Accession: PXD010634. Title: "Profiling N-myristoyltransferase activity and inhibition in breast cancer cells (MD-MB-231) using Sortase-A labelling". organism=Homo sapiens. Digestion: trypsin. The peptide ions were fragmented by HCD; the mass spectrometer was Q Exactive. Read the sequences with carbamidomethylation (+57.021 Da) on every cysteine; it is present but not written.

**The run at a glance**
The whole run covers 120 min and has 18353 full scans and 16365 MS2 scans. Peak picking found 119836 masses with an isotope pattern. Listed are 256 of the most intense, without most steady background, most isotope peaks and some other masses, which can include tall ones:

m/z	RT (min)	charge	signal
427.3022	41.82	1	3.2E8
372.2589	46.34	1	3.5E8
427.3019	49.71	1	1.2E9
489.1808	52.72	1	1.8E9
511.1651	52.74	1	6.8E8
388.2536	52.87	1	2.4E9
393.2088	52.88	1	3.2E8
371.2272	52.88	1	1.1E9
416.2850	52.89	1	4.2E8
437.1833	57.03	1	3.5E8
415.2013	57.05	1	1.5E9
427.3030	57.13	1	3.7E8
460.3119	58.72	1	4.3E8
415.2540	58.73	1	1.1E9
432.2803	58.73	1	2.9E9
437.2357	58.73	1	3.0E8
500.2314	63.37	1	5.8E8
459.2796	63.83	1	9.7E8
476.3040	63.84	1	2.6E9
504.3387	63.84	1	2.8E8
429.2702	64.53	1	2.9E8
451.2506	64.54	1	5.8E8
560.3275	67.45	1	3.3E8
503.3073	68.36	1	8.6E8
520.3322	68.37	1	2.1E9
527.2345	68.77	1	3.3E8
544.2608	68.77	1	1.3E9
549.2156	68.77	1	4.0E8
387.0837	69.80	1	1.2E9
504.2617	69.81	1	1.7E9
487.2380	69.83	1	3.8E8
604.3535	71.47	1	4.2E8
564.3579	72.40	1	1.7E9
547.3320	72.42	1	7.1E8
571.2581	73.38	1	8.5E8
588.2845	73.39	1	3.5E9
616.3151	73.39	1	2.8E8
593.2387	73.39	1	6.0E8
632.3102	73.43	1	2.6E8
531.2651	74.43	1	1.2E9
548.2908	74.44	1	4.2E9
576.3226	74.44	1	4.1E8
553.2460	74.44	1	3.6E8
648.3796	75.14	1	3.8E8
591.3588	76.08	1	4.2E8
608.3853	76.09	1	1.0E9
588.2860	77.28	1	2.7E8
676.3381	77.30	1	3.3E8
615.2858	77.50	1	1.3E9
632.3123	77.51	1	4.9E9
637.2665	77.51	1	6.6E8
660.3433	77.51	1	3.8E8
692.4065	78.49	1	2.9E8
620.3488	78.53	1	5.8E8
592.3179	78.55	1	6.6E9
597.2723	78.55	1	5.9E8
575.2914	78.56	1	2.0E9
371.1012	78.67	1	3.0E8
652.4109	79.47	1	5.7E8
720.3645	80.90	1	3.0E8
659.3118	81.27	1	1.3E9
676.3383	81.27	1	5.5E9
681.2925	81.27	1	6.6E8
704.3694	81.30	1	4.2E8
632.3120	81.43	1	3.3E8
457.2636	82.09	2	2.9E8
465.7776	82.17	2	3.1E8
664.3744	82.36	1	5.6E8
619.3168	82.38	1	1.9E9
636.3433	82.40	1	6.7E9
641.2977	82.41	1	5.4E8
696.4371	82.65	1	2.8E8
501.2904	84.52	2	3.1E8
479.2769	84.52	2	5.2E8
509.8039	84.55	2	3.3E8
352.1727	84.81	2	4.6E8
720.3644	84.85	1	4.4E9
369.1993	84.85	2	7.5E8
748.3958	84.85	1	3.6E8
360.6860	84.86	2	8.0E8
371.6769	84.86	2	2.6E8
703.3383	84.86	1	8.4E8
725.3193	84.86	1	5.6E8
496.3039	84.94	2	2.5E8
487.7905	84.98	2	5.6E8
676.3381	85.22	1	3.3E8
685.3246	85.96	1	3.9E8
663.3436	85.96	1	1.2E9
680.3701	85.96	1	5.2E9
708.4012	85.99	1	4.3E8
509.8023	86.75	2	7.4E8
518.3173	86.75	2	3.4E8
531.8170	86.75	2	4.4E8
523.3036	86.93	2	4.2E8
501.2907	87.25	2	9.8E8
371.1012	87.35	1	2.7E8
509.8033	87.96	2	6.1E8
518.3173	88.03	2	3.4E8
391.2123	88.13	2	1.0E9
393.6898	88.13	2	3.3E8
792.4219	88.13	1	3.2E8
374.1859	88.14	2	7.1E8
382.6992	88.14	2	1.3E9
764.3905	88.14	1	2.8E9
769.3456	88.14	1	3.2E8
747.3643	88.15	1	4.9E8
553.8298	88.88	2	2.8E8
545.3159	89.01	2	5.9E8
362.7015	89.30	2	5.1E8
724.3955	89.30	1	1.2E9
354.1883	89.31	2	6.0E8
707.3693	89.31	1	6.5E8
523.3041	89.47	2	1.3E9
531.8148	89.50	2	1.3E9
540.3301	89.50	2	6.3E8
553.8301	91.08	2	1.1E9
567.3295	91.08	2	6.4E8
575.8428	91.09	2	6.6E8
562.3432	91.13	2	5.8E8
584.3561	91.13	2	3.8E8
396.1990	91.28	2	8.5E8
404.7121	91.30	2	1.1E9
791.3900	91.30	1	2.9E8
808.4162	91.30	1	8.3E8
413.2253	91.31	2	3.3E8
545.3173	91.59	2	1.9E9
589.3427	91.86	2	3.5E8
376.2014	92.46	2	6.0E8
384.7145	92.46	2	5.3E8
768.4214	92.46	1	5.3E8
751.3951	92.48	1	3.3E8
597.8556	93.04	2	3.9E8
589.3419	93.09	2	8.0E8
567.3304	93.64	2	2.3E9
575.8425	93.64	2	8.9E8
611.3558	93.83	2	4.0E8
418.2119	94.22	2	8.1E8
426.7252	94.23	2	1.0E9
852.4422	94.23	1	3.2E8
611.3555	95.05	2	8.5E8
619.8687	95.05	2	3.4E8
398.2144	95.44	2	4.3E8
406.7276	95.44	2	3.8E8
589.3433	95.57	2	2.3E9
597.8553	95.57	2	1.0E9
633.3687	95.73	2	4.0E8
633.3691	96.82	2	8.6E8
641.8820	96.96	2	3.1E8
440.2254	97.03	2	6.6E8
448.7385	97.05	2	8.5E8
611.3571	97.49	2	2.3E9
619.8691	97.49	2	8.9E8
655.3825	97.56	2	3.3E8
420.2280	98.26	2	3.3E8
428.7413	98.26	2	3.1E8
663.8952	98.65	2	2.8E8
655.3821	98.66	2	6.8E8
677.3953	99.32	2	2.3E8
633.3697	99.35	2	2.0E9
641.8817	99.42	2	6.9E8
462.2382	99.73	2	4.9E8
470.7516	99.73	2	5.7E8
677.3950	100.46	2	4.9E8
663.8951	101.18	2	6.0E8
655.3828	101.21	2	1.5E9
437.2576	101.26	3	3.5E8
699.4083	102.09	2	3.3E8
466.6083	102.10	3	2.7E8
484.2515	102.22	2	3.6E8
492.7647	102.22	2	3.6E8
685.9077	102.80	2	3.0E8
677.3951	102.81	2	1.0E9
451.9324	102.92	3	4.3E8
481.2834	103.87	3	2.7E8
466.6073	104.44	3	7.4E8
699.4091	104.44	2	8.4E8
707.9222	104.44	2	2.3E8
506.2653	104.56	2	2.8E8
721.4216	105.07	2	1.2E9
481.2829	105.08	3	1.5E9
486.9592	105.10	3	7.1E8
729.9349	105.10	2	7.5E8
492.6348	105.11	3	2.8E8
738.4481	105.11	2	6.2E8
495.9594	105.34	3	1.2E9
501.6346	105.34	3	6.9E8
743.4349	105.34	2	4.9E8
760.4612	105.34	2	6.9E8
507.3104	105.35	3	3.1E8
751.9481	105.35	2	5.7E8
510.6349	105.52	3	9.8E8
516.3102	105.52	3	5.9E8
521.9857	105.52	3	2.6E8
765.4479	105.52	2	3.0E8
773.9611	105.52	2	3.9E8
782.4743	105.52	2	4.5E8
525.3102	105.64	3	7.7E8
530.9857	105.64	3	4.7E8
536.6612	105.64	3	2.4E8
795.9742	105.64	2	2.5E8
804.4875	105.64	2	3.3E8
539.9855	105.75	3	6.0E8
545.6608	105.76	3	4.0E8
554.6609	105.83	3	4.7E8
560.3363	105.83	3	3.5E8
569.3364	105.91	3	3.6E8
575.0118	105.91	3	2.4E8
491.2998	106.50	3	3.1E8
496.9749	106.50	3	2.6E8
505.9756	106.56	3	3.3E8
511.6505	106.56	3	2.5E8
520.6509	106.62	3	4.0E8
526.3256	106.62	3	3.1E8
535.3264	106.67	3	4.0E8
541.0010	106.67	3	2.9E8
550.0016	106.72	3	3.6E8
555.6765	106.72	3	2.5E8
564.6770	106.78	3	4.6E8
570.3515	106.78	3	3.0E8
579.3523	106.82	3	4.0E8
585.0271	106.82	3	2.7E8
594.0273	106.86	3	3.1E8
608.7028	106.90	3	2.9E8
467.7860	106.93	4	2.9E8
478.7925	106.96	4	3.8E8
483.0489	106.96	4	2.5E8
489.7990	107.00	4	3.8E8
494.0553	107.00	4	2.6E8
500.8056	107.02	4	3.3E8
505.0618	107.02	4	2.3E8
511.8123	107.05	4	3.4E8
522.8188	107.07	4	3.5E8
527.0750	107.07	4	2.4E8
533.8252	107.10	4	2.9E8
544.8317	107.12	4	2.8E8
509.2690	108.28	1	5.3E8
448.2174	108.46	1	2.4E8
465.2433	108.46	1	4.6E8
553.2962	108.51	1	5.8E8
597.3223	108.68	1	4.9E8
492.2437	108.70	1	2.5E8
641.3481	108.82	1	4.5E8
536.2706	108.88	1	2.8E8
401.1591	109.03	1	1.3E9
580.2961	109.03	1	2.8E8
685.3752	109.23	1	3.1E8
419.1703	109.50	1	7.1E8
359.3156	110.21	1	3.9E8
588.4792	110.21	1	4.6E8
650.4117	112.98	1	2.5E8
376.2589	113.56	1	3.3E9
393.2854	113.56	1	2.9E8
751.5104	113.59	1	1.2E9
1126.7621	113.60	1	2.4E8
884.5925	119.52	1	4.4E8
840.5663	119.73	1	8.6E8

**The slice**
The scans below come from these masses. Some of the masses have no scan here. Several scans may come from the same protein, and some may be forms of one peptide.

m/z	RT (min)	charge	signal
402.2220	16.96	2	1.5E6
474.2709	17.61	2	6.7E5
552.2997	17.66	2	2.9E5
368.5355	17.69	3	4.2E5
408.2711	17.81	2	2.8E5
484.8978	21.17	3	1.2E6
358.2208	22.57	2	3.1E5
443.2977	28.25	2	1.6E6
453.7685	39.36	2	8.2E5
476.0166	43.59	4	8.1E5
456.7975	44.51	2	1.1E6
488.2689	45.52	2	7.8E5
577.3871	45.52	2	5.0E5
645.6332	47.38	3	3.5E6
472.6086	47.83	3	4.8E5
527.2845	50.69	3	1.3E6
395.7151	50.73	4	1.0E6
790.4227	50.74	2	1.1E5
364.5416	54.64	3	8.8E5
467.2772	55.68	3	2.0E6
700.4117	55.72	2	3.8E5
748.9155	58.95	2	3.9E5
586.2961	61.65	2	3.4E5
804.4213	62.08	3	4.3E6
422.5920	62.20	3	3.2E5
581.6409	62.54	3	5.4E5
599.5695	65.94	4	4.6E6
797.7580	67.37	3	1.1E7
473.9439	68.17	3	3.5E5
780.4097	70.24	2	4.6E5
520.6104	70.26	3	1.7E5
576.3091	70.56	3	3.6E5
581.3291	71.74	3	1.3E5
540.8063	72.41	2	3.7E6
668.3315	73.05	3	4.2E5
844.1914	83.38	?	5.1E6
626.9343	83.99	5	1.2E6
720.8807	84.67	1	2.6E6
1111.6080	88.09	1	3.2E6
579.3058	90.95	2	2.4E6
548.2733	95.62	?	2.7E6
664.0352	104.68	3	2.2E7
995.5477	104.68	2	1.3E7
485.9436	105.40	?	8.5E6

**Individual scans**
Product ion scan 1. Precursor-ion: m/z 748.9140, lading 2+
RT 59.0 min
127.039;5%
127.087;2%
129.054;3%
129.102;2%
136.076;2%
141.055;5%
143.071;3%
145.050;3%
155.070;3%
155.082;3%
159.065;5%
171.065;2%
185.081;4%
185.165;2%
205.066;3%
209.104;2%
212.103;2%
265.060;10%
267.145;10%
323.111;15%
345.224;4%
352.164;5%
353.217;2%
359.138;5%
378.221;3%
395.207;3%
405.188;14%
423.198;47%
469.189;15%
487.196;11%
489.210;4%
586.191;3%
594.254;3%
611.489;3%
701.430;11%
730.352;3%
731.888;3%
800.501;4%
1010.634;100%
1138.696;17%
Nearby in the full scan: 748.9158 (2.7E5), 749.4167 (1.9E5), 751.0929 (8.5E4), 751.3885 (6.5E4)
Peak annotations: 345.224 (y3), 701.430 (y7), 800.501 (y8), 1010.634 (y10), 1138.696 (y12), 155.082 (b2), 212.103 (b3), 359.138 (b4), 487.196 (b6), 352.164 (b5-CH4SO), 423.198 (b6-CH4SO), 469.189 (b6-H2O), 127.087 (a2), 205.066 (int(GM(+15.99)))
Best hit: GPGM(+15.99)GAPLVSVAVVAR
Match confidence: 0.90
Next best: none close

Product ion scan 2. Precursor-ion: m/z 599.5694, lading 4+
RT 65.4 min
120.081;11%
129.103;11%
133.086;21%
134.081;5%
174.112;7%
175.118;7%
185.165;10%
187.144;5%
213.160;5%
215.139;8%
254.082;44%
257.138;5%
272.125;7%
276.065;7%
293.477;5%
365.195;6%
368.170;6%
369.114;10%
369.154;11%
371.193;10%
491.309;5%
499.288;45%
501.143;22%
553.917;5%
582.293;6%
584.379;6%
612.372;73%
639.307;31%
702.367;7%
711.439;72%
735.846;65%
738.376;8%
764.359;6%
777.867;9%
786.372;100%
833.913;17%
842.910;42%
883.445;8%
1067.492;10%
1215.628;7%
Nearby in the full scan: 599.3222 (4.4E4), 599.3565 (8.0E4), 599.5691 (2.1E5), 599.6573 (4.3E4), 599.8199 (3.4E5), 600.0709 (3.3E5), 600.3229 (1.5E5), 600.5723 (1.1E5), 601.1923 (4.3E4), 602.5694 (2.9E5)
Peak annotations: 175.118 (y1), 1067.492 (y10), 735.846 (y13++), 786.372 (y14++), 842.910 (y15++), 499.288 (b5), 612.372 (b6), 711.439 (b7), 777.867 (y14-NH3++), 833.913 (y15-H2O++), 883.445 (y16-H2O++), 584.379 (a6), 185.165 (int(VI-CO)), 187.144 (int(LT-CO)), 213.160 (int(VI)), 215.139 (int(LT)), 272.125 (int(GDV)), 371.193 (int(GDVV)), 120.081 (imm(F))
Best hit: KGDVVIVLTGW(+3.99)RPGSGFTNTMR
Match confidence: 0.35
Next best: other - 0.65

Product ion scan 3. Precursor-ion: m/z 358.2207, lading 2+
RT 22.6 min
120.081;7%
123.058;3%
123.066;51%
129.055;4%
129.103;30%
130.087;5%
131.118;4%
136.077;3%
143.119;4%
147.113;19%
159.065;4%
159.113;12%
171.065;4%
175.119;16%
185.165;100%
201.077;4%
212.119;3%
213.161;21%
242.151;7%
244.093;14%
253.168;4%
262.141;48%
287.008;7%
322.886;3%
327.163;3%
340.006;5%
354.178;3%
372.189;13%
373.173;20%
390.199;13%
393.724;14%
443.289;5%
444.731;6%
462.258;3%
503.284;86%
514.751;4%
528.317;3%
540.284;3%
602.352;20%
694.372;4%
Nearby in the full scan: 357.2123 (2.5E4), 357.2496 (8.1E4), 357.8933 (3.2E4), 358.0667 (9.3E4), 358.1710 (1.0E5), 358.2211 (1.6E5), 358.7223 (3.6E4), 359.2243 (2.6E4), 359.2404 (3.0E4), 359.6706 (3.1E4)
Peak annotations: 147.113 (y1), 262.141 (y2), 503.284 (y5), 602.352 (y6), 213.161 (b2), 129.103 (y1-H2O), 130.087 (y1-NH3), 185.165 (a2), 242.151 (int(ALG))
Best hit: LVALGDK
Match confidence: 0.45
Next best: LVVDAAK - 0.20; LVLAGDK - 0.10; other - 0.25

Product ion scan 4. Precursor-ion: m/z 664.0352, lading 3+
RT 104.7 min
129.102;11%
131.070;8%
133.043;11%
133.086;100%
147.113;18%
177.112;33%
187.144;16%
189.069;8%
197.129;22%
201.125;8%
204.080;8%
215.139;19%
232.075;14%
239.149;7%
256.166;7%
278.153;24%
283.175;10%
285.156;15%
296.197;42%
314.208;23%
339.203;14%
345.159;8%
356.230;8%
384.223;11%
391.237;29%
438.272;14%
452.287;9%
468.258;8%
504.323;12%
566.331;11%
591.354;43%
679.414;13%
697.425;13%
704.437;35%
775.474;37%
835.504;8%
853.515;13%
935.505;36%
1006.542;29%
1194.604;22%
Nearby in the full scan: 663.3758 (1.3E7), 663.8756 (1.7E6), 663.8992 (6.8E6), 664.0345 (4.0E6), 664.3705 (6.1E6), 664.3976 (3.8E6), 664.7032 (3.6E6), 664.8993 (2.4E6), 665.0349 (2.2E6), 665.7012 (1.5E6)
Peak annotations: 147.113 (y1), 278.153 (y2), 391.237 (y3), 504.323 (y4), 591.354 (y5), 704.437 (y6), 775.474 (y7), 935.505 (y8), 468.258 (y8++), 1006.542 (y9), 1194.604 (y11), 215.139 (b2), 314.208 (b3), 697.425 (b8), 853.515 (b10), 129.102 (y1-H2O), 197.129 (b2-H2O), 296.197 (b3-H2O), 452.287 (b5-H2O), 679.414 (b8-H2O), 835.504 (b10-H2O), 187.144 (a2), 189.069 (int(GM)), 201.125 (int(TV)), 204.080 (int(AC-CO)), 232.075 (int(AC)), 256.166 (int(VVG)), 285.156 (int(GVGA)), 345.159 (int(CAI)), 133.043 (imm(C(cam)))
Best hit: ITVVGVGAVGMACAISILMK
Match confidence: 0.99
Next best: none close

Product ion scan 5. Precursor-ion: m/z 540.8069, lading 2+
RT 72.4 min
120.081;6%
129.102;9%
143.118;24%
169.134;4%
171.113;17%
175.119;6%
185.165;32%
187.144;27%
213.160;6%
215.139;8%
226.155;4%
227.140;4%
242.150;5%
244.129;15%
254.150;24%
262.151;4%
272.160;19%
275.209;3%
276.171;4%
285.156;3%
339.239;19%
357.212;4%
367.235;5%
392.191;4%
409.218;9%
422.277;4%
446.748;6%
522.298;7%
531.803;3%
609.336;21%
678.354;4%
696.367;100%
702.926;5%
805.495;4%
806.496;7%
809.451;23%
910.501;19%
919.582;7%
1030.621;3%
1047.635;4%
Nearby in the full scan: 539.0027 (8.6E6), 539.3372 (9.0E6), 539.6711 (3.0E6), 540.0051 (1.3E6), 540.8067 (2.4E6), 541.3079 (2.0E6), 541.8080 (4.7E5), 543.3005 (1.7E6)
Peak annotations: 175.119 (y1), 262.151 (y2), 409.218 (y3), 522.298 (y4), 609.336 (y5), 696.367 (y6), 809.451 (y7), 910.501 (y8), 171.113 (b2), 272.160 (b3), 392.191 (y3-NH3), 678.354 (y6-H2O), 446.748 (y8-H2O++), 254.150 (b3-H2O), 367.235 (b4-H2O), 143.118 (a2), 531.803 (precursor-H2O++), 187.144 (int(LT-CO)), 215.139 (int(LT)), 120.081 (imm(F))
Best hit: GLTISSLFSR
Match confidence: 0.99
Next best: none close

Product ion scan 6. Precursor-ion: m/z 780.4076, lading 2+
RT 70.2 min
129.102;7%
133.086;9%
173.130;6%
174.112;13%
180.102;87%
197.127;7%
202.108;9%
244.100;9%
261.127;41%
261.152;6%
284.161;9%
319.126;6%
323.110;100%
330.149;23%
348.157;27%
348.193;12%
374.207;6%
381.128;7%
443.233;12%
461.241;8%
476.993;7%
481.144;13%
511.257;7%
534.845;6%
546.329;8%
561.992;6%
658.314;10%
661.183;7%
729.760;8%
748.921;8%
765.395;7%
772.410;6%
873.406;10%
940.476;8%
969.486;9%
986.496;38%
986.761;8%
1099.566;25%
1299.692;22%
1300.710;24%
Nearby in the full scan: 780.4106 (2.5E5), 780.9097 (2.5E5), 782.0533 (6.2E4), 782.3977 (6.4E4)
Peak annotations: 261.152 (y2), 348.193 (y3), 511.257 (y4), 658.314 (y5), 873.406 (y7), 986.496 (y8), 1099.566 (y9), 1299.692 (y11), 261.127 (b2), 348.157 (b3), 461.241 (b4), 129.102 (y1-H2O), 969.486 (y8-NH3), 197.127 (b2-CH4SO), 284.161 (b3-CH4SO), 330.149 (b3-H2O), 443.233 (b4-H2O)
Best hit: LM(+15.99)SLIINTFYSNK
Match confidence: 0.99
Next best: none close

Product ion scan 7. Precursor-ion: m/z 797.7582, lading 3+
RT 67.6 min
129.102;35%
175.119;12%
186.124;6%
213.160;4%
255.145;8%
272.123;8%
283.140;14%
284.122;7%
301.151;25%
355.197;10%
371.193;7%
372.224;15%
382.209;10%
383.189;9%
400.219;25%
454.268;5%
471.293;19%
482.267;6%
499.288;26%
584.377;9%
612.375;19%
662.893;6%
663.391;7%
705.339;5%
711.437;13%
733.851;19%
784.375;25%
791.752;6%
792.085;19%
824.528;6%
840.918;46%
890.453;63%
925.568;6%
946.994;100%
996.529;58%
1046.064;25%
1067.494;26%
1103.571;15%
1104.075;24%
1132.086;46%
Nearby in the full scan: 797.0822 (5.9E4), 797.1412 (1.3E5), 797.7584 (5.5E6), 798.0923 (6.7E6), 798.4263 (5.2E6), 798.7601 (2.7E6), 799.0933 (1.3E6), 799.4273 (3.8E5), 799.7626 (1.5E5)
Peak annotations: 175.119 (y1), 1067.494 (y10), 705.339 (y12++), 733.851 (y13++), 784.375 (y14++), 840.918 (y15++), 890.453 (y16++), 946.994 (y17++), 996.529 (y18++), 1046.064 (y19++), 1103.571 (y20++), 1132.086 (y21++), 186.124 (b2), 301.151 (b3), 400.219 (b4), 499.288 (b5), 612.375 (b6), 711.437 (b7), 824.528 (b8), 925.568 (b9), 662.893 (b12++), 283.140 (b3-H2O), 284.122 (b3-NH3), 382.209 (b4-H2O), 383.189 (b4-NH3), 372.224 (a4), 471.293 (a5), 584.377 (a6), 791.752 (precursor-H2O+++), 792.085 (precursor-NH3+++), 213.160 (int(VI)), 272.123 (int(GDV)), 371.193 (int(GDVV)), 663.391 (b12++ iso1), 1104.075 (y20++ iso1)
Best hit: KGDVVIVLTGWRPGSGFTNTMR
Match confidence: 0.99
Next best: none close

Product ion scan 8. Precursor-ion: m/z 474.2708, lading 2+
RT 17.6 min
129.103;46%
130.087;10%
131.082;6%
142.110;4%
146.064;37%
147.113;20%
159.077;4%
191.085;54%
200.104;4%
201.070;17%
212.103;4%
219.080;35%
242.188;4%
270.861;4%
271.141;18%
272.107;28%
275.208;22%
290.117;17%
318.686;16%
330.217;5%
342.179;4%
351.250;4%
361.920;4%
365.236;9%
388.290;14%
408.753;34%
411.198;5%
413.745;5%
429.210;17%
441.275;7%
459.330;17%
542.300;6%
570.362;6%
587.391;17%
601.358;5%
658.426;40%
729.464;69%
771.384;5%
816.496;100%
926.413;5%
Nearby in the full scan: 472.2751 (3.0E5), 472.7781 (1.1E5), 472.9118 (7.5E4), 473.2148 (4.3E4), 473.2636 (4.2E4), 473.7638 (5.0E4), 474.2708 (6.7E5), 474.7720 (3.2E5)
Peak annotations: 147.113 (y1), 275.208 (y2), 388.290 (y3), 459.330 (y4), 587.391 (y5), 658.426 (y6), 729.464 (y7), 365.236 (y7++), 816.496 (y8), 408.753 (y8++), 219.080 (b2), 290.117 (b3), 129.103 (y1-H2O), 130.087 (y1-NH3), 570.362 (y5-NH3), 201.070 (b2-H2O), 272.107 (b3-H2O), 191.085 (a2), 131.082 (int(SA-CO)), 159.077 (int(SA)), 200.104 (int(AQ)), 242.188 (int(LK)), 271.141 (int(AAQ)), 342.179 (int(AAQA))
Best hit: MSAAQALKK
Match confidence: 0.99
Next best: none close

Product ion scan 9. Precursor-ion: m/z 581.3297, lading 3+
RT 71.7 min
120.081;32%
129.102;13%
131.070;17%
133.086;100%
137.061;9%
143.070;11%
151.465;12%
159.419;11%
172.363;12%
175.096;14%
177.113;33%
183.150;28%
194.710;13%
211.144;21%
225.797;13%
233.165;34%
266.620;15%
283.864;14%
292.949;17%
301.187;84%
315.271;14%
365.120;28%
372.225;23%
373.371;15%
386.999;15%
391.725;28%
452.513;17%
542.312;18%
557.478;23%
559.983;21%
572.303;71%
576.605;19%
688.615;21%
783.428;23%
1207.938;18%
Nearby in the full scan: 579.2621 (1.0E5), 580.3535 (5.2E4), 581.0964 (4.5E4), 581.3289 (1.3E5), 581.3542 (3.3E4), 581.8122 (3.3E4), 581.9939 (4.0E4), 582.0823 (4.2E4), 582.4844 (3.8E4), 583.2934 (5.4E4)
Peak annotations: none
Best hit: unknown

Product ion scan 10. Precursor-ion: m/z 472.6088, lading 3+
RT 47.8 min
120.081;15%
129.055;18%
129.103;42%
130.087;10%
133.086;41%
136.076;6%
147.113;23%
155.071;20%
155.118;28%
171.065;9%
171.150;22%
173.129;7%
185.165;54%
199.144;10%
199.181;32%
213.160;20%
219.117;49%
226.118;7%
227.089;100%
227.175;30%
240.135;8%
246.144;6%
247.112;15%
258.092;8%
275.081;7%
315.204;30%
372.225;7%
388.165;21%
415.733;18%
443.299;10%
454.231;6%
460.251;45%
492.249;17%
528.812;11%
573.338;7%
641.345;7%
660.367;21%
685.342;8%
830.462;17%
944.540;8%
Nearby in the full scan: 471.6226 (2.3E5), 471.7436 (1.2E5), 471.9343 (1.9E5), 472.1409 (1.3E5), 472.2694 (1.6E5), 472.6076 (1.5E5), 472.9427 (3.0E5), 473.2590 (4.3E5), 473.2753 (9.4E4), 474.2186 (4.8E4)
Peak annotations: 147.113 (y1), 315.204 (y3), 443.299 (y4), 830.462 (y7), 415.733 (y7++), 528.812 (y9++), 247.112 (b2), 129.103 (y1-H2O), 130.087 (y1-NH3), 219.117 (a2), 388.165 (int(LCN))
Best hit: M(+15.99)VILLCNLKPAK
Match confidence: 0.99
Next best: none close

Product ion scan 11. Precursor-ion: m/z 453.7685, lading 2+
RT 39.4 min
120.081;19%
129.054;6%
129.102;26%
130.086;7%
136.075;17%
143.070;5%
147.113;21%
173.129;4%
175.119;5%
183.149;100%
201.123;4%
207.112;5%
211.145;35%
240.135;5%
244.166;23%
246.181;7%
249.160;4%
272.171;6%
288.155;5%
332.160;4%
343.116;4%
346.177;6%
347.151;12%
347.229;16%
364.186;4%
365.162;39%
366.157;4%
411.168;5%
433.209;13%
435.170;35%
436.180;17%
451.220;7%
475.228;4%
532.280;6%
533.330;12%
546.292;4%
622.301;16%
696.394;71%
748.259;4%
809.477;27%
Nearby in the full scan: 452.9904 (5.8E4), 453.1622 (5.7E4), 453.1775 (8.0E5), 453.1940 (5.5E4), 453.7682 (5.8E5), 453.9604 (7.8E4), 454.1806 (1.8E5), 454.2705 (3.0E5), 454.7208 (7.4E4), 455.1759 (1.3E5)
Peak annotations: 147.113 (y1), 246.181 (y2), 347.229 (y3), 533.330 (y5), 696.394 (y6), 809.477 (y7), 211.145 (b2), 129.102 (y1-H2O), 130.086 (y1-NH3), 183.149 (a2), 173.129 (int(VT-CO)), 201.123 (int(VT)), 288.155 (int(SVT)), 346.177 (int(LYS-H2O)), 364.186 (int(LYS)), 451.220 (int(YSVT)), 136.075 (imm(Y))
Best hit: PLYSVTVK
Match confidence: 0.99
Next best: none close

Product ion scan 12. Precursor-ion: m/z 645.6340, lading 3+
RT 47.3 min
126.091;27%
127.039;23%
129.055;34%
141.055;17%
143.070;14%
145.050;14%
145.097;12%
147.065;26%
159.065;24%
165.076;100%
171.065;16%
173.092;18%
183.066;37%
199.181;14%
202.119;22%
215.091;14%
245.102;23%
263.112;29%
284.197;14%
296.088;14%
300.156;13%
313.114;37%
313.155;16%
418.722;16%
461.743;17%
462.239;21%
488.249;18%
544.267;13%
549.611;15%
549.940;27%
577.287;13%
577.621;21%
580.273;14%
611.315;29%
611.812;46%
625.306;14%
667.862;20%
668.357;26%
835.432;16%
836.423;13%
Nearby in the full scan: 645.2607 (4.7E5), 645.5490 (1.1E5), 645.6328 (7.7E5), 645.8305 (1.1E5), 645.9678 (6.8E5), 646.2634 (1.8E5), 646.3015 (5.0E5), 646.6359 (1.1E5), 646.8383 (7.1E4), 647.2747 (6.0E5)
Peak annotations: 836.423 (y7), 418.722 (y7++), 462.239 (y8++), 577.287 (y10++)
Best hit: GKDESQHTESM(+15.99)VLQSSR
Match confidence: 0.55
Next best: M(+15.99)GRPESAGGGSRGPFEGGGR - 0.05; other - 0.40

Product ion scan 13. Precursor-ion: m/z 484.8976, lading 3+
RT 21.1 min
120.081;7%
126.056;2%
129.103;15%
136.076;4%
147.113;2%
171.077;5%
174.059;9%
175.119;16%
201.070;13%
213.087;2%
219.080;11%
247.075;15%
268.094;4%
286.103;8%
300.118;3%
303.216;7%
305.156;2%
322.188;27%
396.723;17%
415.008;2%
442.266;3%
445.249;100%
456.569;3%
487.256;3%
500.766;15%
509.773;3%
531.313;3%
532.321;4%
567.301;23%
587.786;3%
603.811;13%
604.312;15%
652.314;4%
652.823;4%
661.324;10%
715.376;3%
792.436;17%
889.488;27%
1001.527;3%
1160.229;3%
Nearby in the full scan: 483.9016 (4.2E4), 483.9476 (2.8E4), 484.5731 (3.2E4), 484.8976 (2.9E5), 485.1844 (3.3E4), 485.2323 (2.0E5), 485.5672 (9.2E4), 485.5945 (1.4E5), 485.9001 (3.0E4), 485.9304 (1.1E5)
Peak annotations: 175.119 (y1), 889.488 (y7), 445.249 (y7++), 509.773 (y8++), 219.080 (b2), 500.766 (y8-H2O++), 201.070 (b2-H2O)
Best hit: M(+15.99)ASEELACKLER
Match confidence: 0.70
Next best: other - 0.30

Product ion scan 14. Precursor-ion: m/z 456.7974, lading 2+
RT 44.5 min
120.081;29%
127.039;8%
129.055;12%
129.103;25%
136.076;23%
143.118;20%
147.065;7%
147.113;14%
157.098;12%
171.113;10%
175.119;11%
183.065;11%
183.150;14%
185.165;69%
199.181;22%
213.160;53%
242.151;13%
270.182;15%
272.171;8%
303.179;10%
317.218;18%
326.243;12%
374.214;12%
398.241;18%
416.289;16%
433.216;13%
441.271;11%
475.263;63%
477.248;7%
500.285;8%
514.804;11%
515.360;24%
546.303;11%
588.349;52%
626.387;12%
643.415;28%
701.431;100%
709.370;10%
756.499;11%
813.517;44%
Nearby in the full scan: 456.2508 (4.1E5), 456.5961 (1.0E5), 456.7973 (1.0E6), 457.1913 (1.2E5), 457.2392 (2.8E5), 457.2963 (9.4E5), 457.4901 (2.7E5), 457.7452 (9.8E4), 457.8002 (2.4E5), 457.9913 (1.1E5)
Peak annotations: 147.113 (y1), 317.218 (y3), 416.289 (y4), 515.360 (y5), 643.415 (y6), 756.499 (y7), 813.517 (y8), 157.098 (b2), 270.182 (b3), 398.241 (b4), 626.387 (y6-NH3), 129.103 (a2)
Best hit: VGLQVVAVK
Match confidence: 0.99
Next best: none close
Probably co-isolated: LVIITAGAR, charge 2, m/z 457.29; its peaks: 175.119 (y1), 213.160 (b2), 303.179 (y3), 326.243 (b3), 374.214 (y4), 475.263 (y5), 588.349 (y6), 701.431 (y7)

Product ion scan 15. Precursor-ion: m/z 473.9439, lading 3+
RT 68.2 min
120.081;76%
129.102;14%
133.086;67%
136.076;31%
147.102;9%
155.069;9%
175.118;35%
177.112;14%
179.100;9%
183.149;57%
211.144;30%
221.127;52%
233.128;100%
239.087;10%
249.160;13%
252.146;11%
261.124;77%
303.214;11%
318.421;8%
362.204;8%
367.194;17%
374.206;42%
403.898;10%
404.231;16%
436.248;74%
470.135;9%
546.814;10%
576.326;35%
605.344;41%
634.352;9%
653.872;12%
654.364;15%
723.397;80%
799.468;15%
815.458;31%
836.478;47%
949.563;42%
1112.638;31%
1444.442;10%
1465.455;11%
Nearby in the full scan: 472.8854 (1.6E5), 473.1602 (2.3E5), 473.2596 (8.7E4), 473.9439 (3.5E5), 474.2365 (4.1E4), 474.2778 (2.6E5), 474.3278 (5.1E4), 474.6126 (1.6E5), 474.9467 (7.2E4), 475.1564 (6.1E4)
Peak annotations: 175.118 (y1), 303.214 (y2), 576.326 (y4), 723.397 (y5), 362.204 (y5++), 836.478 (y6), 949.563 (y7), 1112.638 (y8), 605.344 (y9++), 403.898 (y9+++), 653.872 (y10++), 436.248 (y10+++), 211.144 (b2), 183.149 (a2), 233.128 (int(PY-CO)), 261.124 (int(PY)), 374.206 (int(PYL)), 120.081 (imm(F)), 136.076 (imm(Y))
Best hit: LPPYLIFCIKR
Match confidence: 0.99
Next best: none close

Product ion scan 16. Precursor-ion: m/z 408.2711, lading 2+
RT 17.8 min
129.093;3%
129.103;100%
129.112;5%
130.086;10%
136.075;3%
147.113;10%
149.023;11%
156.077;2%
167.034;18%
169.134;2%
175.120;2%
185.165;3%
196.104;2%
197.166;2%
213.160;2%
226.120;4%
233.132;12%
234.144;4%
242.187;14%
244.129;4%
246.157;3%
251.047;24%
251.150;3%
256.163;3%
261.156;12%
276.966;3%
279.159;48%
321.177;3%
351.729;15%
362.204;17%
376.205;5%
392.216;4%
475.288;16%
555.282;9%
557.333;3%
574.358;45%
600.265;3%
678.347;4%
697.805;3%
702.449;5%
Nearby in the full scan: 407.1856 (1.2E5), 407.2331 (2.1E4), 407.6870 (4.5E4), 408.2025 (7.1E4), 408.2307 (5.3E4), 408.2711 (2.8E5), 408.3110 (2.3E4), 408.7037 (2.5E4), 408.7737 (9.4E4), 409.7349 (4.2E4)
Peak annotations: 147.113 (y1), 261.156 (y2), 362.204 (y3), 475.288 (y4), 574.358 (y5), 702.449 (y6), 351.729 (y6++), 242.187 (b2), 129.103 (y1-H2O), 130.086 (y1-NH3), 244.129 (y2-NH3), 557.333 (y5-NH3)
Best hit: LKVLTNK
Match confidence: 0.99
Next best: none close

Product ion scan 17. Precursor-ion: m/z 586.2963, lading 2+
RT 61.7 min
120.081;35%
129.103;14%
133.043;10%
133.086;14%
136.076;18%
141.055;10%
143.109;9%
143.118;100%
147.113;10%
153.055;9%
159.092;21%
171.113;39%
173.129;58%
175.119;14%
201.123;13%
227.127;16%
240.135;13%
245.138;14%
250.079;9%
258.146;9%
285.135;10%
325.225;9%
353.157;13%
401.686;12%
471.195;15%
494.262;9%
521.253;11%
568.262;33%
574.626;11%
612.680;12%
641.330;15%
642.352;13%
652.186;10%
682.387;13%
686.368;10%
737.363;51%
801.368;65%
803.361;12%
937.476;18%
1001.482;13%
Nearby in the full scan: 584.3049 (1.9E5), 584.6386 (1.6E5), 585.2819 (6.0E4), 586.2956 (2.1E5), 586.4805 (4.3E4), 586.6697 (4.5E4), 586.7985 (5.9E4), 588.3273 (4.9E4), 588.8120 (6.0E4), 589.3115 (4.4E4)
Peak annotations: 147.113 (y1), 494.262 (y4), 641.330 (y5), 801.368 (y6), 1001.482 (y8), 171.113 (b2), 258.146 (b3), 129.103 (y1-H2O), 737.363 (y6-CH4SO), 240.135 (b3-H2O), 143.118 (a2), 120.081 (imm(F)), 133.043 (imm(C(cam)))
Best hit: GISICFSM(+15.99)LK
Match confidence: 0.99
Next best: none close

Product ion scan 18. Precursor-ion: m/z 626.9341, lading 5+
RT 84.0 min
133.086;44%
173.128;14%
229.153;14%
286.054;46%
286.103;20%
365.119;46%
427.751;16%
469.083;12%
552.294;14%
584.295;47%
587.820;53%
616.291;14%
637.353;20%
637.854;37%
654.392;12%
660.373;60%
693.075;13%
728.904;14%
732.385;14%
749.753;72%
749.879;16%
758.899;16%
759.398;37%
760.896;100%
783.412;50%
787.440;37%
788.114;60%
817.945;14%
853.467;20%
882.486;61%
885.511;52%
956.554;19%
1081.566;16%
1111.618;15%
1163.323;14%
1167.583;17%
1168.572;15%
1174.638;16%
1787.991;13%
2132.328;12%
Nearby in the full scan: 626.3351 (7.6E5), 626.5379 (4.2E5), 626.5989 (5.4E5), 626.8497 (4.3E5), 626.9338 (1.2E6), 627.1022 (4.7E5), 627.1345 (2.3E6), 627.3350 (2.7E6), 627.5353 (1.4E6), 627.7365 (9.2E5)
Peak annotations: 660.373 (y6), 885.511 (y8), 956.554 (y9), 552.294 (y10++), 1174.638 (y11), 587.820 (y11++), 637.353 (y12++), 732.385 (y13++), 760.896 (y14++), 1081.566 (y20++), 783.412 (b7), 882.486 (b8), 229.153 (y2-NH3), 728.904 (y14-CH4SO++), 1167.583 (b11-H2O), 1168.572 (b11-NH3), 584.295 (b11-H2O++)
Best hit: LFNHLSAVSESIQALGW(+3.99)VAM(+15.99)APKPGPYVK
Match confidence: 0.40
Next best: other - 0.60

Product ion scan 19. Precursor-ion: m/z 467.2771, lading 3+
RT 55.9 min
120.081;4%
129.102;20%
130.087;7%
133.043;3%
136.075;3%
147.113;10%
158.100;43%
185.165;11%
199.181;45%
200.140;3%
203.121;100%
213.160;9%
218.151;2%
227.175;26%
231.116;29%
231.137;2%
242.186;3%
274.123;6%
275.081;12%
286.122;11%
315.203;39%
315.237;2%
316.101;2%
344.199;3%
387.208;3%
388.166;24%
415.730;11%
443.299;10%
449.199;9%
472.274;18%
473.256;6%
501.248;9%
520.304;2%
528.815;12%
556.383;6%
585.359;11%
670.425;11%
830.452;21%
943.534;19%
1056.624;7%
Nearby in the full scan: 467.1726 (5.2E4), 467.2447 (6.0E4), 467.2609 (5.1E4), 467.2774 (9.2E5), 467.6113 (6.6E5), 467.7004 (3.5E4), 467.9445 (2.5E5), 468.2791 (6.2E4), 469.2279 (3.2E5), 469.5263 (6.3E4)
Compared with scan 10, this peptide measures about 16.00 Da lighter. Recurring here: that scan's y1, y3, y4, y7, y7++ and y9++. Moved by the same mass: scan 10's b2 to 231.116.
Peak annotations: 147.113 (y1), 218.151 (y2), 315.203 (y3), 443.299 (y4), 556.383 (y5), 670.425 (y6), 830.452 (y7), 415.730 (y7++), 943.534 (y8), 472.274 (y8++), 1056.624 (y9), 528.815 (y9++), 585.359 (y10++), 231.116 (b2), 344.199 (b3), 129.102 (y1-H2O), 130.087 (y1-NH3), 200.140 (y2-H2O), 520.304 (y9-NH3++), 203.121 (a2), 185.165 (int(VI-CO)), 199.181 (int(IL-CO)), 213.160 (int(VI)), 227.175 (int(IL)), 242.186 (int(LK)), 274.123 (int(LC)), 275.081 (int(CN)), 387.208 (int(LLC)), 388.166 (int(LCN)), 501.248 (int(LLCN)), 133.043 (imm(C(cam)))
Best hit: MVILLCNLKPAK
Match confidence: 0.99
Next best: none close

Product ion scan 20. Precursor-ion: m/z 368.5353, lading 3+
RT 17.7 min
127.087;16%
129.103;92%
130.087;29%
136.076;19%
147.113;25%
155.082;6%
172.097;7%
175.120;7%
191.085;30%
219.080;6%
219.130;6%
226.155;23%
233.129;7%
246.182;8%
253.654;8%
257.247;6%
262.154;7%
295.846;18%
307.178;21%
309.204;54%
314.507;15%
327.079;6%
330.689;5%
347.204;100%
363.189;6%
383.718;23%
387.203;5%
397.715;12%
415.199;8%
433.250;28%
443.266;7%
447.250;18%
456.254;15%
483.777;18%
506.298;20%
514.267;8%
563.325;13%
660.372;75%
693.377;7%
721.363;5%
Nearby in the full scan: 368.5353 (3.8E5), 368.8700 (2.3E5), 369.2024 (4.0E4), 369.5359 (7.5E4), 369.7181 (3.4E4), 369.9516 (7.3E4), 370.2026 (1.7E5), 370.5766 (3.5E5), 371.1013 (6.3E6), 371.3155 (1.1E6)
Peak annotations: 147.113 (y1), 246.182 (y2), 506.298 (y4), 253.654 (y4++), 563.325 (y5), 660.372 (y6), 330.689 (y6++), 443.266 (y8++), 295.846 (y8+++), 219.080 (b2), 129.103 (y1-H2O), 130.087 (y1-NH3), 155.082 (b2-CH4SO), 191.085 (a2), 347.204 (precursor-CH4SO+++), 415.199 (int(PGPY)), 514.267 (int(PGPYV)), 136.076 (imm(Y))
Best hit: M(+15.99)APKPGPYVK
Match confidence: 0.99
Next best: none close

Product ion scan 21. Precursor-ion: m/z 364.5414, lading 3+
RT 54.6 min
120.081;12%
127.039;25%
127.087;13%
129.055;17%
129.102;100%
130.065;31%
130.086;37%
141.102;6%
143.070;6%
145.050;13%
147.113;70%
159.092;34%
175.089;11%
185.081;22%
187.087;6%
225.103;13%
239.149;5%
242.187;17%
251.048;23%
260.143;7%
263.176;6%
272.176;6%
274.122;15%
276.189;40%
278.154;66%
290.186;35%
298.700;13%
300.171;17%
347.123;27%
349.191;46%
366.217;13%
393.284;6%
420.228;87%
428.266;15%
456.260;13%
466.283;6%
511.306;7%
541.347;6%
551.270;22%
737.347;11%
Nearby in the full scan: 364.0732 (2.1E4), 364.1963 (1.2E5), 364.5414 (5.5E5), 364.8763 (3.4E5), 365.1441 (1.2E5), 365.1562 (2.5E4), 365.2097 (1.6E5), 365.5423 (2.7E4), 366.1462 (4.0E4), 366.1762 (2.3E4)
Peak annotations: 147.113 (y1), 278.154 (y2), 349.191 (y3), 420.228 (y4), 551.270 (y5), 737.347 (y6), 242.187 (b2), 541.347 (b4), 129.102 (y1-H2O), 130.086 (y1-NH3), 260.143 (y2-H2O), 272.176 (int(LW-CO)), 274.122 (int(MAA)), 300.171 (int(LW)), 428.266 (int(KLW)), 159.092 (imm(W))
Best hit: LKLWMAAMK
Match confidence: 0.99
Next best: none close

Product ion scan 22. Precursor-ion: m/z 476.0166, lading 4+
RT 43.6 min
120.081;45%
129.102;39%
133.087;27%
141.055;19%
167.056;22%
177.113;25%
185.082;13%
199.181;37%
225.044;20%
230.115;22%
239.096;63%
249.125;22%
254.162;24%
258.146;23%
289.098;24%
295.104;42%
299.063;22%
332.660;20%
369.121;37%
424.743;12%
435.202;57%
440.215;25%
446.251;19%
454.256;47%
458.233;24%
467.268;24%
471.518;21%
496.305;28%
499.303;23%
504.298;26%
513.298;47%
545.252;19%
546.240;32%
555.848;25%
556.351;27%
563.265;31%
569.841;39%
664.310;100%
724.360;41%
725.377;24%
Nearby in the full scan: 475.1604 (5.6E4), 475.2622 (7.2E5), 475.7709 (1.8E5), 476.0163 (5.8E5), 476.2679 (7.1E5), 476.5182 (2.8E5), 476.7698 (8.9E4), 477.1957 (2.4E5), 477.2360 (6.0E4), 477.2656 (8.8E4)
Peak annotations: 435.202 (y3), 563.265 (y4), 664.310 (y5), 332.660 (y5++), 254.162 (b2), 496.305 (b4), 513.298 (b9++), 569.841 (b10++), 129.102 (y1-H2O), 258.146 (y2-NH3), 545.252 (y4-H2O), 546.240 (y4-NH3), 504.298 (b9-H2O++), 471.518 (precursor-H2O++++), 120.081 (imm(F))
Best hit: RPNKPLFTALVTQCQK
Match confidence: 0.90
Next best: none close

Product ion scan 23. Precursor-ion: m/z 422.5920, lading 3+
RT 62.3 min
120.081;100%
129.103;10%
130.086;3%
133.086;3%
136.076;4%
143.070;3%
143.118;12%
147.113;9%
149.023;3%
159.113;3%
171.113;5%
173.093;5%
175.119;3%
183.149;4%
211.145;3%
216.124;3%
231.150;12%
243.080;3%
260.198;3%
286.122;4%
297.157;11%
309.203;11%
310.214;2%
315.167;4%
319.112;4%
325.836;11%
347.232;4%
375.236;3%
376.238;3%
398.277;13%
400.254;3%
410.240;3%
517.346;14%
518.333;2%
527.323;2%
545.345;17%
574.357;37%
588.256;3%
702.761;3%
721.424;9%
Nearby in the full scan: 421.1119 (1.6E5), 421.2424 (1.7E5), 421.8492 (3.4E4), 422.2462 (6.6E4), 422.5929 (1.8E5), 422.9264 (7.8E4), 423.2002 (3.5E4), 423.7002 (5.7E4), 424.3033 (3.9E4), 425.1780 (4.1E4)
Peak annotations: 147.113 (y1), 260.198 (y2), 347.232 (y3), 574.357 (y6), 721.424 (y7), 398.277 (b4), 545.345 (b5), 129.103 (y1-H2O), 130.086 (y1-NH3), 211.145 (b2-NH3), 143.118 (int(VA-CO)), 171.113 (int(VA)), 315.167 (int(GGLS)), 120.081 (imm(F))
Best hit: KVAVFFGGLSIK
Match confidence: 0.99
Next best: none close

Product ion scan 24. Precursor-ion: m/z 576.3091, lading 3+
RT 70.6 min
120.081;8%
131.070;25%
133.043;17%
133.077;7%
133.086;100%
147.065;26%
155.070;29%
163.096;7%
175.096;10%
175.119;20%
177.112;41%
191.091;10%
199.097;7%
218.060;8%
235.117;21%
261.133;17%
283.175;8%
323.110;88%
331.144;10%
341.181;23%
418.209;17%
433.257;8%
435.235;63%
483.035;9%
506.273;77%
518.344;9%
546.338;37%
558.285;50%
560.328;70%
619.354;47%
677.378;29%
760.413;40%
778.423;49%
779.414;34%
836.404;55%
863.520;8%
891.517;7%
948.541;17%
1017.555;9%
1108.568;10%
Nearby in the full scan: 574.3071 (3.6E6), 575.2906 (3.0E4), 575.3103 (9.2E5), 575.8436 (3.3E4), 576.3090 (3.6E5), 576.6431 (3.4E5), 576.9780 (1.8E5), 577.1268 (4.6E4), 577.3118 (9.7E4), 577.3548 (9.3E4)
Peak annotations: 175.119 (y1), 435.235 (y3), 506.273 (y4), 619.354 (y5), 836.404 (y7), 433.257 (b3), 546.338 (b4), 677.378 (b5), 778.423 (b6), 891.517 (b7), 948.541 (b8), 1108.568 (b9), 418.209 (y3-NH3), 760.413 (b6-H2O), 518.344 (a4), 863.520 (a7), 218.060 (int(GC)), 331.144 (int(LGC)), 133.043 (imm(C(cam)))
Best hit: RLYIMTLGCLAPYR
Match confidence: 0.99
Next best: none close

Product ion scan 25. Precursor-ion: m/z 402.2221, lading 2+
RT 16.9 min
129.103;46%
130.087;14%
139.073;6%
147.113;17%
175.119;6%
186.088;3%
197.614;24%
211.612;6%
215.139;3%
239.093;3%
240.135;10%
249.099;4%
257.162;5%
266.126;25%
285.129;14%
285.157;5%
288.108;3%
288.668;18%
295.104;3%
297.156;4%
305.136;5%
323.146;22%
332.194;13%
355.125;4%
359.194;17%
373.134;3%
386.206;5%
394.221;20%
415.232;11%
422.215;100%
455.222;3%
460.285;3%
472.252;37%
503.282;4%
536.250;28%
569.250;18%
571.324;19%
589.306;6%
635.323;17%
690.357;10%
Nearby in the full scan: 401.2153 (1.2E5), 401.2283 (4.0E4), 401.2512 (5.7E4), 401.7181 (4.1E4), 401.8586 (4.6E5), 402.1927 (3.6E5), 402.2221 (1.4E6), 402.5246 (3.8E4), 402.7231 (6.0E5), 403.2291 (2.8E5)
Peak annotations: 147.113 (y1), 332.194 (y4), 472.252 (b4), 129.103 (y1-H2O), 130.087 (y1-NH3), 257.162 (y3-H2O), 266.126 (y6-NH3++), 455.222 (b4-NH3)
Best hit: RVESGGAK
Match confidence: 0.80
Next best: other - 0.20

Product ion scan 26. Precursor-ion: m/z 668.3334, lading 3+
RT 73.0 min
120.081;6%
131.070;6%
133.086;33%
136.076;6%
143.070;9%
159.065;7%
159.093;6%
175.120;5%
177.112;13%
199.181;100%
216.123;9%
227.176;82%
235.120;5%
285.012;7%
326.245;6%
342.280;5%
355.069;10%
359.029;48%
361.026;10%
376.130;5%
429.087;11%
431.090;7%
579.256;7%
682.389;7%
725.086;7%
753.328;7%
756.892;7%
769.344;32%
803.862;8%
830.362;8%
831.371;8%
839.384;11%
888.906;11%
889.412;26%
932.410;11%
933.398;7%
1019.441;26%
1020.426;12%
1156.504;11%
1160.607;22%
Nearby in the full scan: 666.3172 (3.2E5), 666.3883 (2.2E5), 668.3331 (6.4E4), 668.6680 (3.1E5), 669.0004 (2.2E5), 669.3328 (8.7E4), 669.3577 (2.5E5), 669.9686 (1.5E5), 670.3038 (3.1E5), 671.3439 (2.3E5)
Peak annotations: 175.120 (y1), 769.344 (y5), 932.410 (y6), 1019.441 (y7), 1156.504 (y8), 753.328 (y11++), 803.862 (y12++), 839.384 (y13++), 888.906 (y14++), 227.176 (b2), 326.245 (b3), 199.181 (a2), 120.081 (imm(F)), 136.076 (imm(Y)), 159.093 (imm(W))
Best hit: LLVATTFTHSYPFCW(+3.99)R
Match confidence: 0.85
Next best: other - 0.15

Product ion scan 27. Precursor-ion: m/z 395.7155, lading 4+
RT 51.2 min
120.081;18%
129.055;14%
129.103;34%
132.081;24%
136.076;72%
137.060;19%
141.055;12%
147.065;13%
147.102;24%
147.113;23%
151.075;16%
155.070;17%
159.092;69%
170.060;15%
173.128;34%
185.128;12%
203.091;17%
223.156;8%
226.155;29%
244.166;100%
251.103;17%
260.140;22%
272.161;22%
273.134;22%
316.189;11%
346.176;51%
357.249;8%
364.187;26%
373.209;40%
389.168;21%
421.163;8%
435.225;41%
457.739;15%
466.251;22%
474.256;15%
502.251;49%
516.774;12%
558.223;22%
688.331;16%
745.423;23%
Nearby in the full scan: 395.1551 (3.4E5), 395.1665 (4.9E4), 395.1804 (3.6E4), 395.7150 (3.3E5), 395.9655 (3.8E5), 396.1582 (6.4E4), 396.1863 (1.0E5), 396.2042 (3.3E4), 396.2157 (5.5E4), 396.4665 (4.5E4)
Peak annotations: 147.113 (y1), 244.166 (y2), 357.249 (y3), 316.189 (y5++), 373.209 (y7++), 466.251 (y8++), 516.774 (y9++), 251.103 (b2), 364.187 (b3), 435.225 (b4), 129.103 (y1-H2O), 226.155 (y2-H2O), 457.739 (y8-NH3++), 346.176 (b3-H2O), 185.128 (int(IA)), 272.161 (int(SIA)), 389.168 (int(GGHH)), 136.076 (imm(Y)), 159.092 (imm(W))
Best hit: YSIAITWGGHHIPK
Match confidence: 0.99
Next best: none close

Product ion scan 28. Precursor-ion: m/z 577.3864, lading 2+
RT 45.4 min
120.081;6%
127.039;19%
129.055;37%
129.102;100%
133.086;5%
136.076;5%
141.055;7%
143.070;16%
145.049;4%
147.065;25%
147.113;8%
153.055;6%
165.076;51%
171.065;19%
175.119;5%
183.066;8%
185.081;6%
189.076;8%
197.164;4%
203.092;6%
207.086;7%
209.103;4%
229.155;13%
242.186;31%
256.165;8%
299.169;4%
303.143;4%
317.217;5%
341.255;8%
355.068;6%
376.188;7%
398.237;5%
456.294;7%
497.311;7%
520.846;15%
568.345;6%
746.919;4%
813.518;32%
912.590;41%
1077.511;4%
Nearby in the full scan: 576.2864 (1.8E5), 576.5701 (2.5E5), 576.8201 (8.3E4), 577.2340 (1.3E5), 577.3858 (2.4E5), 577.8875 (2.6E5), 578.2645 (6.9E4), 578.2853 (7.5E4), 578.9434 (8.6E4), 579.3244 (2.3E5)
Compared with scan 14, the neutral mass is about 241.18 Da heavier. The peaks in common include that scan's y1, y3 and y8.
Peak annotations: 147.113 (y1), 317.217 (y3), 813.518 (y8), 912.590 (y9), 520.846 (y10++), 242.186 (b2), 341.255 (b3), 129.102 (y1-H2O), 229.155 (y2-NH3), 299.169 (int(GLQ)), 398.237 (int(VGLQ))
Best hit: LKVGLQVVAVK
Match confidence: 0.99
Next best: none close

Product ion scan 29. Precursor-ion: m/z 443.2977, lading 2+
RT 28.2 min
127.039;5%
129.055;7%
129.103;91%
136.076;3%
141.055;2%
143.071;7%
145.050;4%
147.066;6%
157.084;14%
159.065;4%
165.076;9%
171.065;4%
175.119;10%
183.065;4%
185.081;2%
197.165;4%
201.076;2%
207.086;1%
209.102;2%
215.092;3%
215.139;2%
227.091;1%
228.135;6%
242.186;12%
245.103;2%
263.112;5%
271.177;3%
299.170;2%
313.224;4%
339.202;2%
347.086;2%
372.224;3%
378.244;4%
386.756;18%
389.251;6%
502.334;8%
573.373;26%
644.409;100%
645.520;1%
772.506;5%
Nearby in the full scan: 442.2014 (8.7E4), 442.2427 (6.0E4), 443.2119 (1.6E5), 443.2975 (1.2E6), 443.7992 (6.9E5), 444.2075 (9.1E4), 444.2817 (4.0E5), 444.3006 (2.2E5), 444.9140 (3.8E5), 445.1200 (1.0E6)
Peak annotations: 175.119 (y1), 389.251 (y3), 502.334 (y4), 573.373 (y5), 644.409 (y6), 772.506 (y7), 386.756 (y7++), 242.186 (b2), 313.224 (b3), 271.177 (y2-NH3), 372.224 (y3-NH3), 378.244 (y7-NH3++), 215.139 (int(IT))
Best hit: LKAAITIR
Match confidence: 0.99
Next best: none close

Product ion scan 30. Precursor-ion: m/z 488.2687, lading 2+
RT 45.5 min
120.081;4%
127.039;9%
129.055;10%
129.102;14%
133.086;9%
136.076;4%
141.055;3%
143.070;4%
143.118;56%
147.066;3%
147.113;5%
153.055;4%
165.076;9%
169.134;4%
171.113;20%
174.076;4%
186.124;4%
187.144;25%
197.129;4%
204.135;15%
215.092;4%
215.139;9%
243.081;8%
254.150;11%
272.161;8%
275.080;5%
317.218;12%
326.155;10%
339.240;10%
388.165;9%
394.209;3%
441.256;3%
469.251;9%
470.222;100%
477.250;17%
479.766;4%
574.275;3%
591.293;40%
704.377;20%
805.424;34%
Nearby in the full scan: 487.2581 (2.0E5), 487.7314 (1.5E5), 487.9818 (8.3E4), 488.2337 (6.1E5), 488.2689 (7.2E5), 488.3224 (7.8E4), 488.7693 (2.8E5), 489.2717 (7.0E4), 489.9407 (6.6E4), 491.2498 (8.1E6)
Peak annotations: 147.113 (y1), 204.135 (y2), 317.218 (y3), 477.250 (y4), 591.293 (y5), 704.377 (y6), 805.424 (y7), 171.113 (b2), 272.161 (b3), 129.102 (y1-H2O), 186.124 (y2-H2O), 394.209 (y7-H2O++), 254.150 (b3-H2O), 143.118 (a2), 187.144 (int(LT-CO)), 197.129 (int(LT-H2O)), 215.139 (int(LT)), 275.080 (int(NC)), 388.165 (int(LNC))
Best hit: GLTLNCLGK
Match confidence: 0.99
Next best: none close

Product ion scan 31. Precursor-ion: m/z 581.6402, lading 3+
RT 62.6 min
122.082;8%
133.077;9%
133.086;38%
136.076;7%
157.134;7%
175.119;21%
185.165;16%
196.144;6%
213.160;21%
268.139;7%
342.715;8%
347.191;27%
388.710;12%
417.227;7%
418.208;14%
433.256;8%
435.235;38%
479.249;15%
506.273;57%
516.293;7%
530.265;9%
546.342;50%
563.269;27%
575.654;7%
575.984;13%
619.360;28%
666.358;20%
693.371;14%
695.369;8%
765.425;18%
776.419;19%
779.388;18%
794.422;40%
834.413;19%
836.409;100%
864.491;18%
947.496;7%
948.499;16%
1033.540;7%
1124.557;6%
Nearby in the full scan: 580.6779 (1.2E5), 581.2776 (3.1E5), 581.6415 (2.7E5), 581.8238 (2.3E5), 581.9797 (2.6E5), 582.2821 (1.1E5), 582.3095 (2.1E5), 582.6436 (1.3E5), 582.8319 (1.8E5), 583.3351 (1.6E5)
Compared with scan 24, the neutral mass is about 15.99 Da heavier. Recurring here: that scan's b3, b4, y1, y3, y4, y5 and y7. Moved by the same mass: that scan's b5 to 693.371, b6 to 794.422, b9 to 1124.557.
Peak annotations: 175.119 (y1), 435.235 (y3), 506.273 (y4), 619.360 (y5), 779.388 (y6), 836.409 (y7), 433.256 (b3), 546.342 (b4), 693.371 (b5), 347.191 (b5++), 794.422 (b6), 1124.557 (b9), 417.227 (y3-H2O), 418.208 (y3-NH3), 776.419 (b6-H2O), 388.710 (b6-H2O++), 947.496 (b8-NH3), 136.076 (imm(Y))
Best hit: RLYIM(+15.99)TLGCLAPYR
Match confidence: 0.99
Next best: none close

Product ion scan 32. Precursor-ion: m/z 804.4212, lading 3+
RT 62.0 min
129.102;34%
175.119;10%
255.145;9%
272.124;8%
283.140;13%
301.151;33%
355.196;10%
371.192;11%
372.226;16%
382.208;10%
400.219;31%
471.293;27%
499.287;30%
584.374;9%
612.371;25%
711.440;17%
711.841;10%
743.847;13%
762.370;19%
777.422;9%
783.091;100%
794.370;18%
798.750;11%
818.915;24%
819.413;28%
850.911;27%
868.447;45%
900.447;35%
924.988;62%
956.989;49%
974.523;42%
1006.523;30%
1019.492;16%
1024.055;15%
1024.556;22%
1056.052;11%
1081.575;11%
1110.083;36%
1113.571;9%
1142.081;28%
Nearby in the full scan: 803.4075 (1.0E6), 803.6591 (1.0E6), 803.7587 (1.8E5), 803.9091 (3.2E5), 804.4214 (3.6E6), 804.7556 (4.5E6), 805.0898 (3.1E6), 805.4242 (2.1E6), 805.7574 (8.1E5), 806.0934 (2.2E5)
Peak annotations: 175.119 (y1), 743.847 (y13++), 794.370 (y14++), 850.911 (y15++), 900.447 (y16++), 956.989 (y17++), 1006.523 (y18++), 1056.052 (y19++), 1113.571 (y20++), 1142.081 (y21++), 301.151 (b3), 400.219 (b4), 499.287 (b5), 612.371 (b6), 711.440 (b7), 1019.492 (y10-CH4SO), 762.370 (y14-CH4SO++), 818.915 (y15-CH4SO++), 868.447 (y16-CH4SO++), 924.988 (y17-CH4SO++), 974.523 (y18-CH4SO++), 1024.055 (y19-CH4SO++), 1081.575 (y20-CH4SO++), 1110.083 (y21-CH4SO++), 283.140 (b3-H2O), 382.208 (b4-H2O), 372.226 (a4), 471.293 (a5), 584.374 (a6), 783.091 (precursor-CH4SO+++), 798.750 (precursor-NH3+++), 272.124 (int(GDV)), 371.192 (int(GDVV)), 819.413 (y15-CH4SO++ iso1), 1024.556 (y19-CH4SO++ iso1)
Best hit: KGDVVIVLTGW(+3.99)RPGSGFTNTM(+15.99)R
Match confidence: 0.30
Next best: other - 0.70

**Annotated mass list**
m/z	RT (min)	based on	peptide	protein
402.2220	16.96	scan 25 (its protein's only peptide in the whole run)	RVESGGAK (uncertain)	CASC3, if the peptide is right (rests on one peptide)
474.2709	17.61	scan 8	MSAAQALKK	PLEC
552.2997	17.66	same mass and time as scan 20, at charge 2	M(+15.99)APKPGPYVK	CAP1
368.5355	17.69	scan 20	M(+15.99)APKPGPYVK	CAP1
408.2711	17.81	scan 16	LKVLTNK	GLRX3
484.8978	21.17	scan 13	M(+15.99)ASEELACKLER (uncertain)	EFHD1, if the peptide is right
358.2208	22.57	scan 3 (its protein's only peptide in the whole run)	LVALGDK (only a guess)	MDH1B, if the peptide is right (rests on one peptide)
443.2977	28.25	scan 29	LKAAITIR	ABCE1
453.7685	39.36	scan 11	PLYSVTVK	USP14
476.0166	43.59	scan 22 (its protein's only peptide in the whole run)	RPNKPLFTALVTQCQK	NAXE (rests on one peptide)
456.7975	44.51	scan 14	VGLQVVAVK	HSPD1
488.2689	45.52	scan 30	GLTLNCLGK	NAA15 (or a close relative)
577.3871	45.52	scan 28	LKVGLQVVAVK	HSPD1
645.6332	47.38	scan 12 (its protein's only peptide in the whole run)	GKDESQHTESM(+15.99)VLQSSR (uncertain)	GLE1, if the peptide is right (rests on one peptide)
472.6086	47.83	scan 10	M(+15.99)VILLCNLKPAK	AIMP1
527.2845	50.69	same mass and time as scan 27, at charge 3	YSIAITWGGHHIPK	FLNB
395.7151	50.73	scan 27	YSIAITWGGHHIPK	FLNB
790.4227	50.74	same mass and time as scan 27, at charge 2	YSIAITWGGHHIPK	FLNB
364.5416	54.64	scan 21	LKLWMAAMK	GSTO1
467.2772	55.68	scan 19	MVILLCNLKPAK	AIMP1
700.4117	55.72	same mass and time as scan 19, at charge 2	MVILLCNLKPAK	AIMP1
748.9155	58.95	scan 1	GPGM(+15.99)GAPLVSVAVVAR	OSGEP
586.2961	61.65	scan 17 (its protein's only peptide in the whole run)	GISICFSM(+15.99)LK	XPO7 (rests on one peptide)
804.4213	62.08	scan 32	KGDVVIVLTGW(+3.99)RPGSGFTNTM(+15.99)R (only a guess)	PKM, if the peptide is right
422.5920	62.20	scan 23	KVAVFFGGLSIK	DDX39B
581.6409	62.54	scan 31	RLYIM(+15.99)TLGCLAPYR	NAA50
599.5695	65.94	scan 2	KGDVVIVLTGW(+3.99)RPGSGFTNTMR (only a guess)	PKM, if the peptide is right
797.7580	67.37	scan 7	KGDVVIVLTGWRPGSGFTNTMR	PKM
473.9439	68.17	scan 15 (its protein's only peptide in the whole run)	LPPYLIFCIKR	USP39 (rests on one peptide)
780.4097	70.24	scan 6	LM(+15.99)SLIINTFYSNK	HSP90AA1 (or a close relative)
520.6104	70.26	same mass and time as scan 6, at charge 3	LM(+15.99)SLIINTFYSNK	HSP90AA1 (or a close relative)
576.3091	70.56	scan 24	RLYIMTLGCLAPYR	NAA50
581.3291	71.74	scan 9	unknown	-
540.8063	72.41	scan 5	GLTISSLFSR	ARF4
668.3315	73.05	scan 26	LLVATTFTHSYPFCW(+3.99)R	IARS1
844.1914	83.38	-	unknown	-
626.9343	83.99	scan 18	LFNHLSAVSESIQALGW(+3.99)VAM(+15.99)APKPGPYVK (only a guess)	CAP1, if the peptide is right
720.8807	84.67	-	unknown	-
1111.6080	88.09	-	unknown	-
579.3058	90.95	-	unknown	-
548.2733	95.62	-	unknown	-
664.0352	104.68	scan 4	ITVVGVGAVGMACAISILMK	LDHA
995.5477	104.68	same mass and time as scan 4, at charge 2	ITVVGVGAVGMACAISILMK	LDHA
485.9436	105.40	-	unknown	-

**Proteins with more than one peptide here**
- Scans 14 and 28: 2 peptides of 60 kDa heat shock protein, mitochondrial (HSPD1, P10809). These scans cover residues 291-301 of its 573 residues.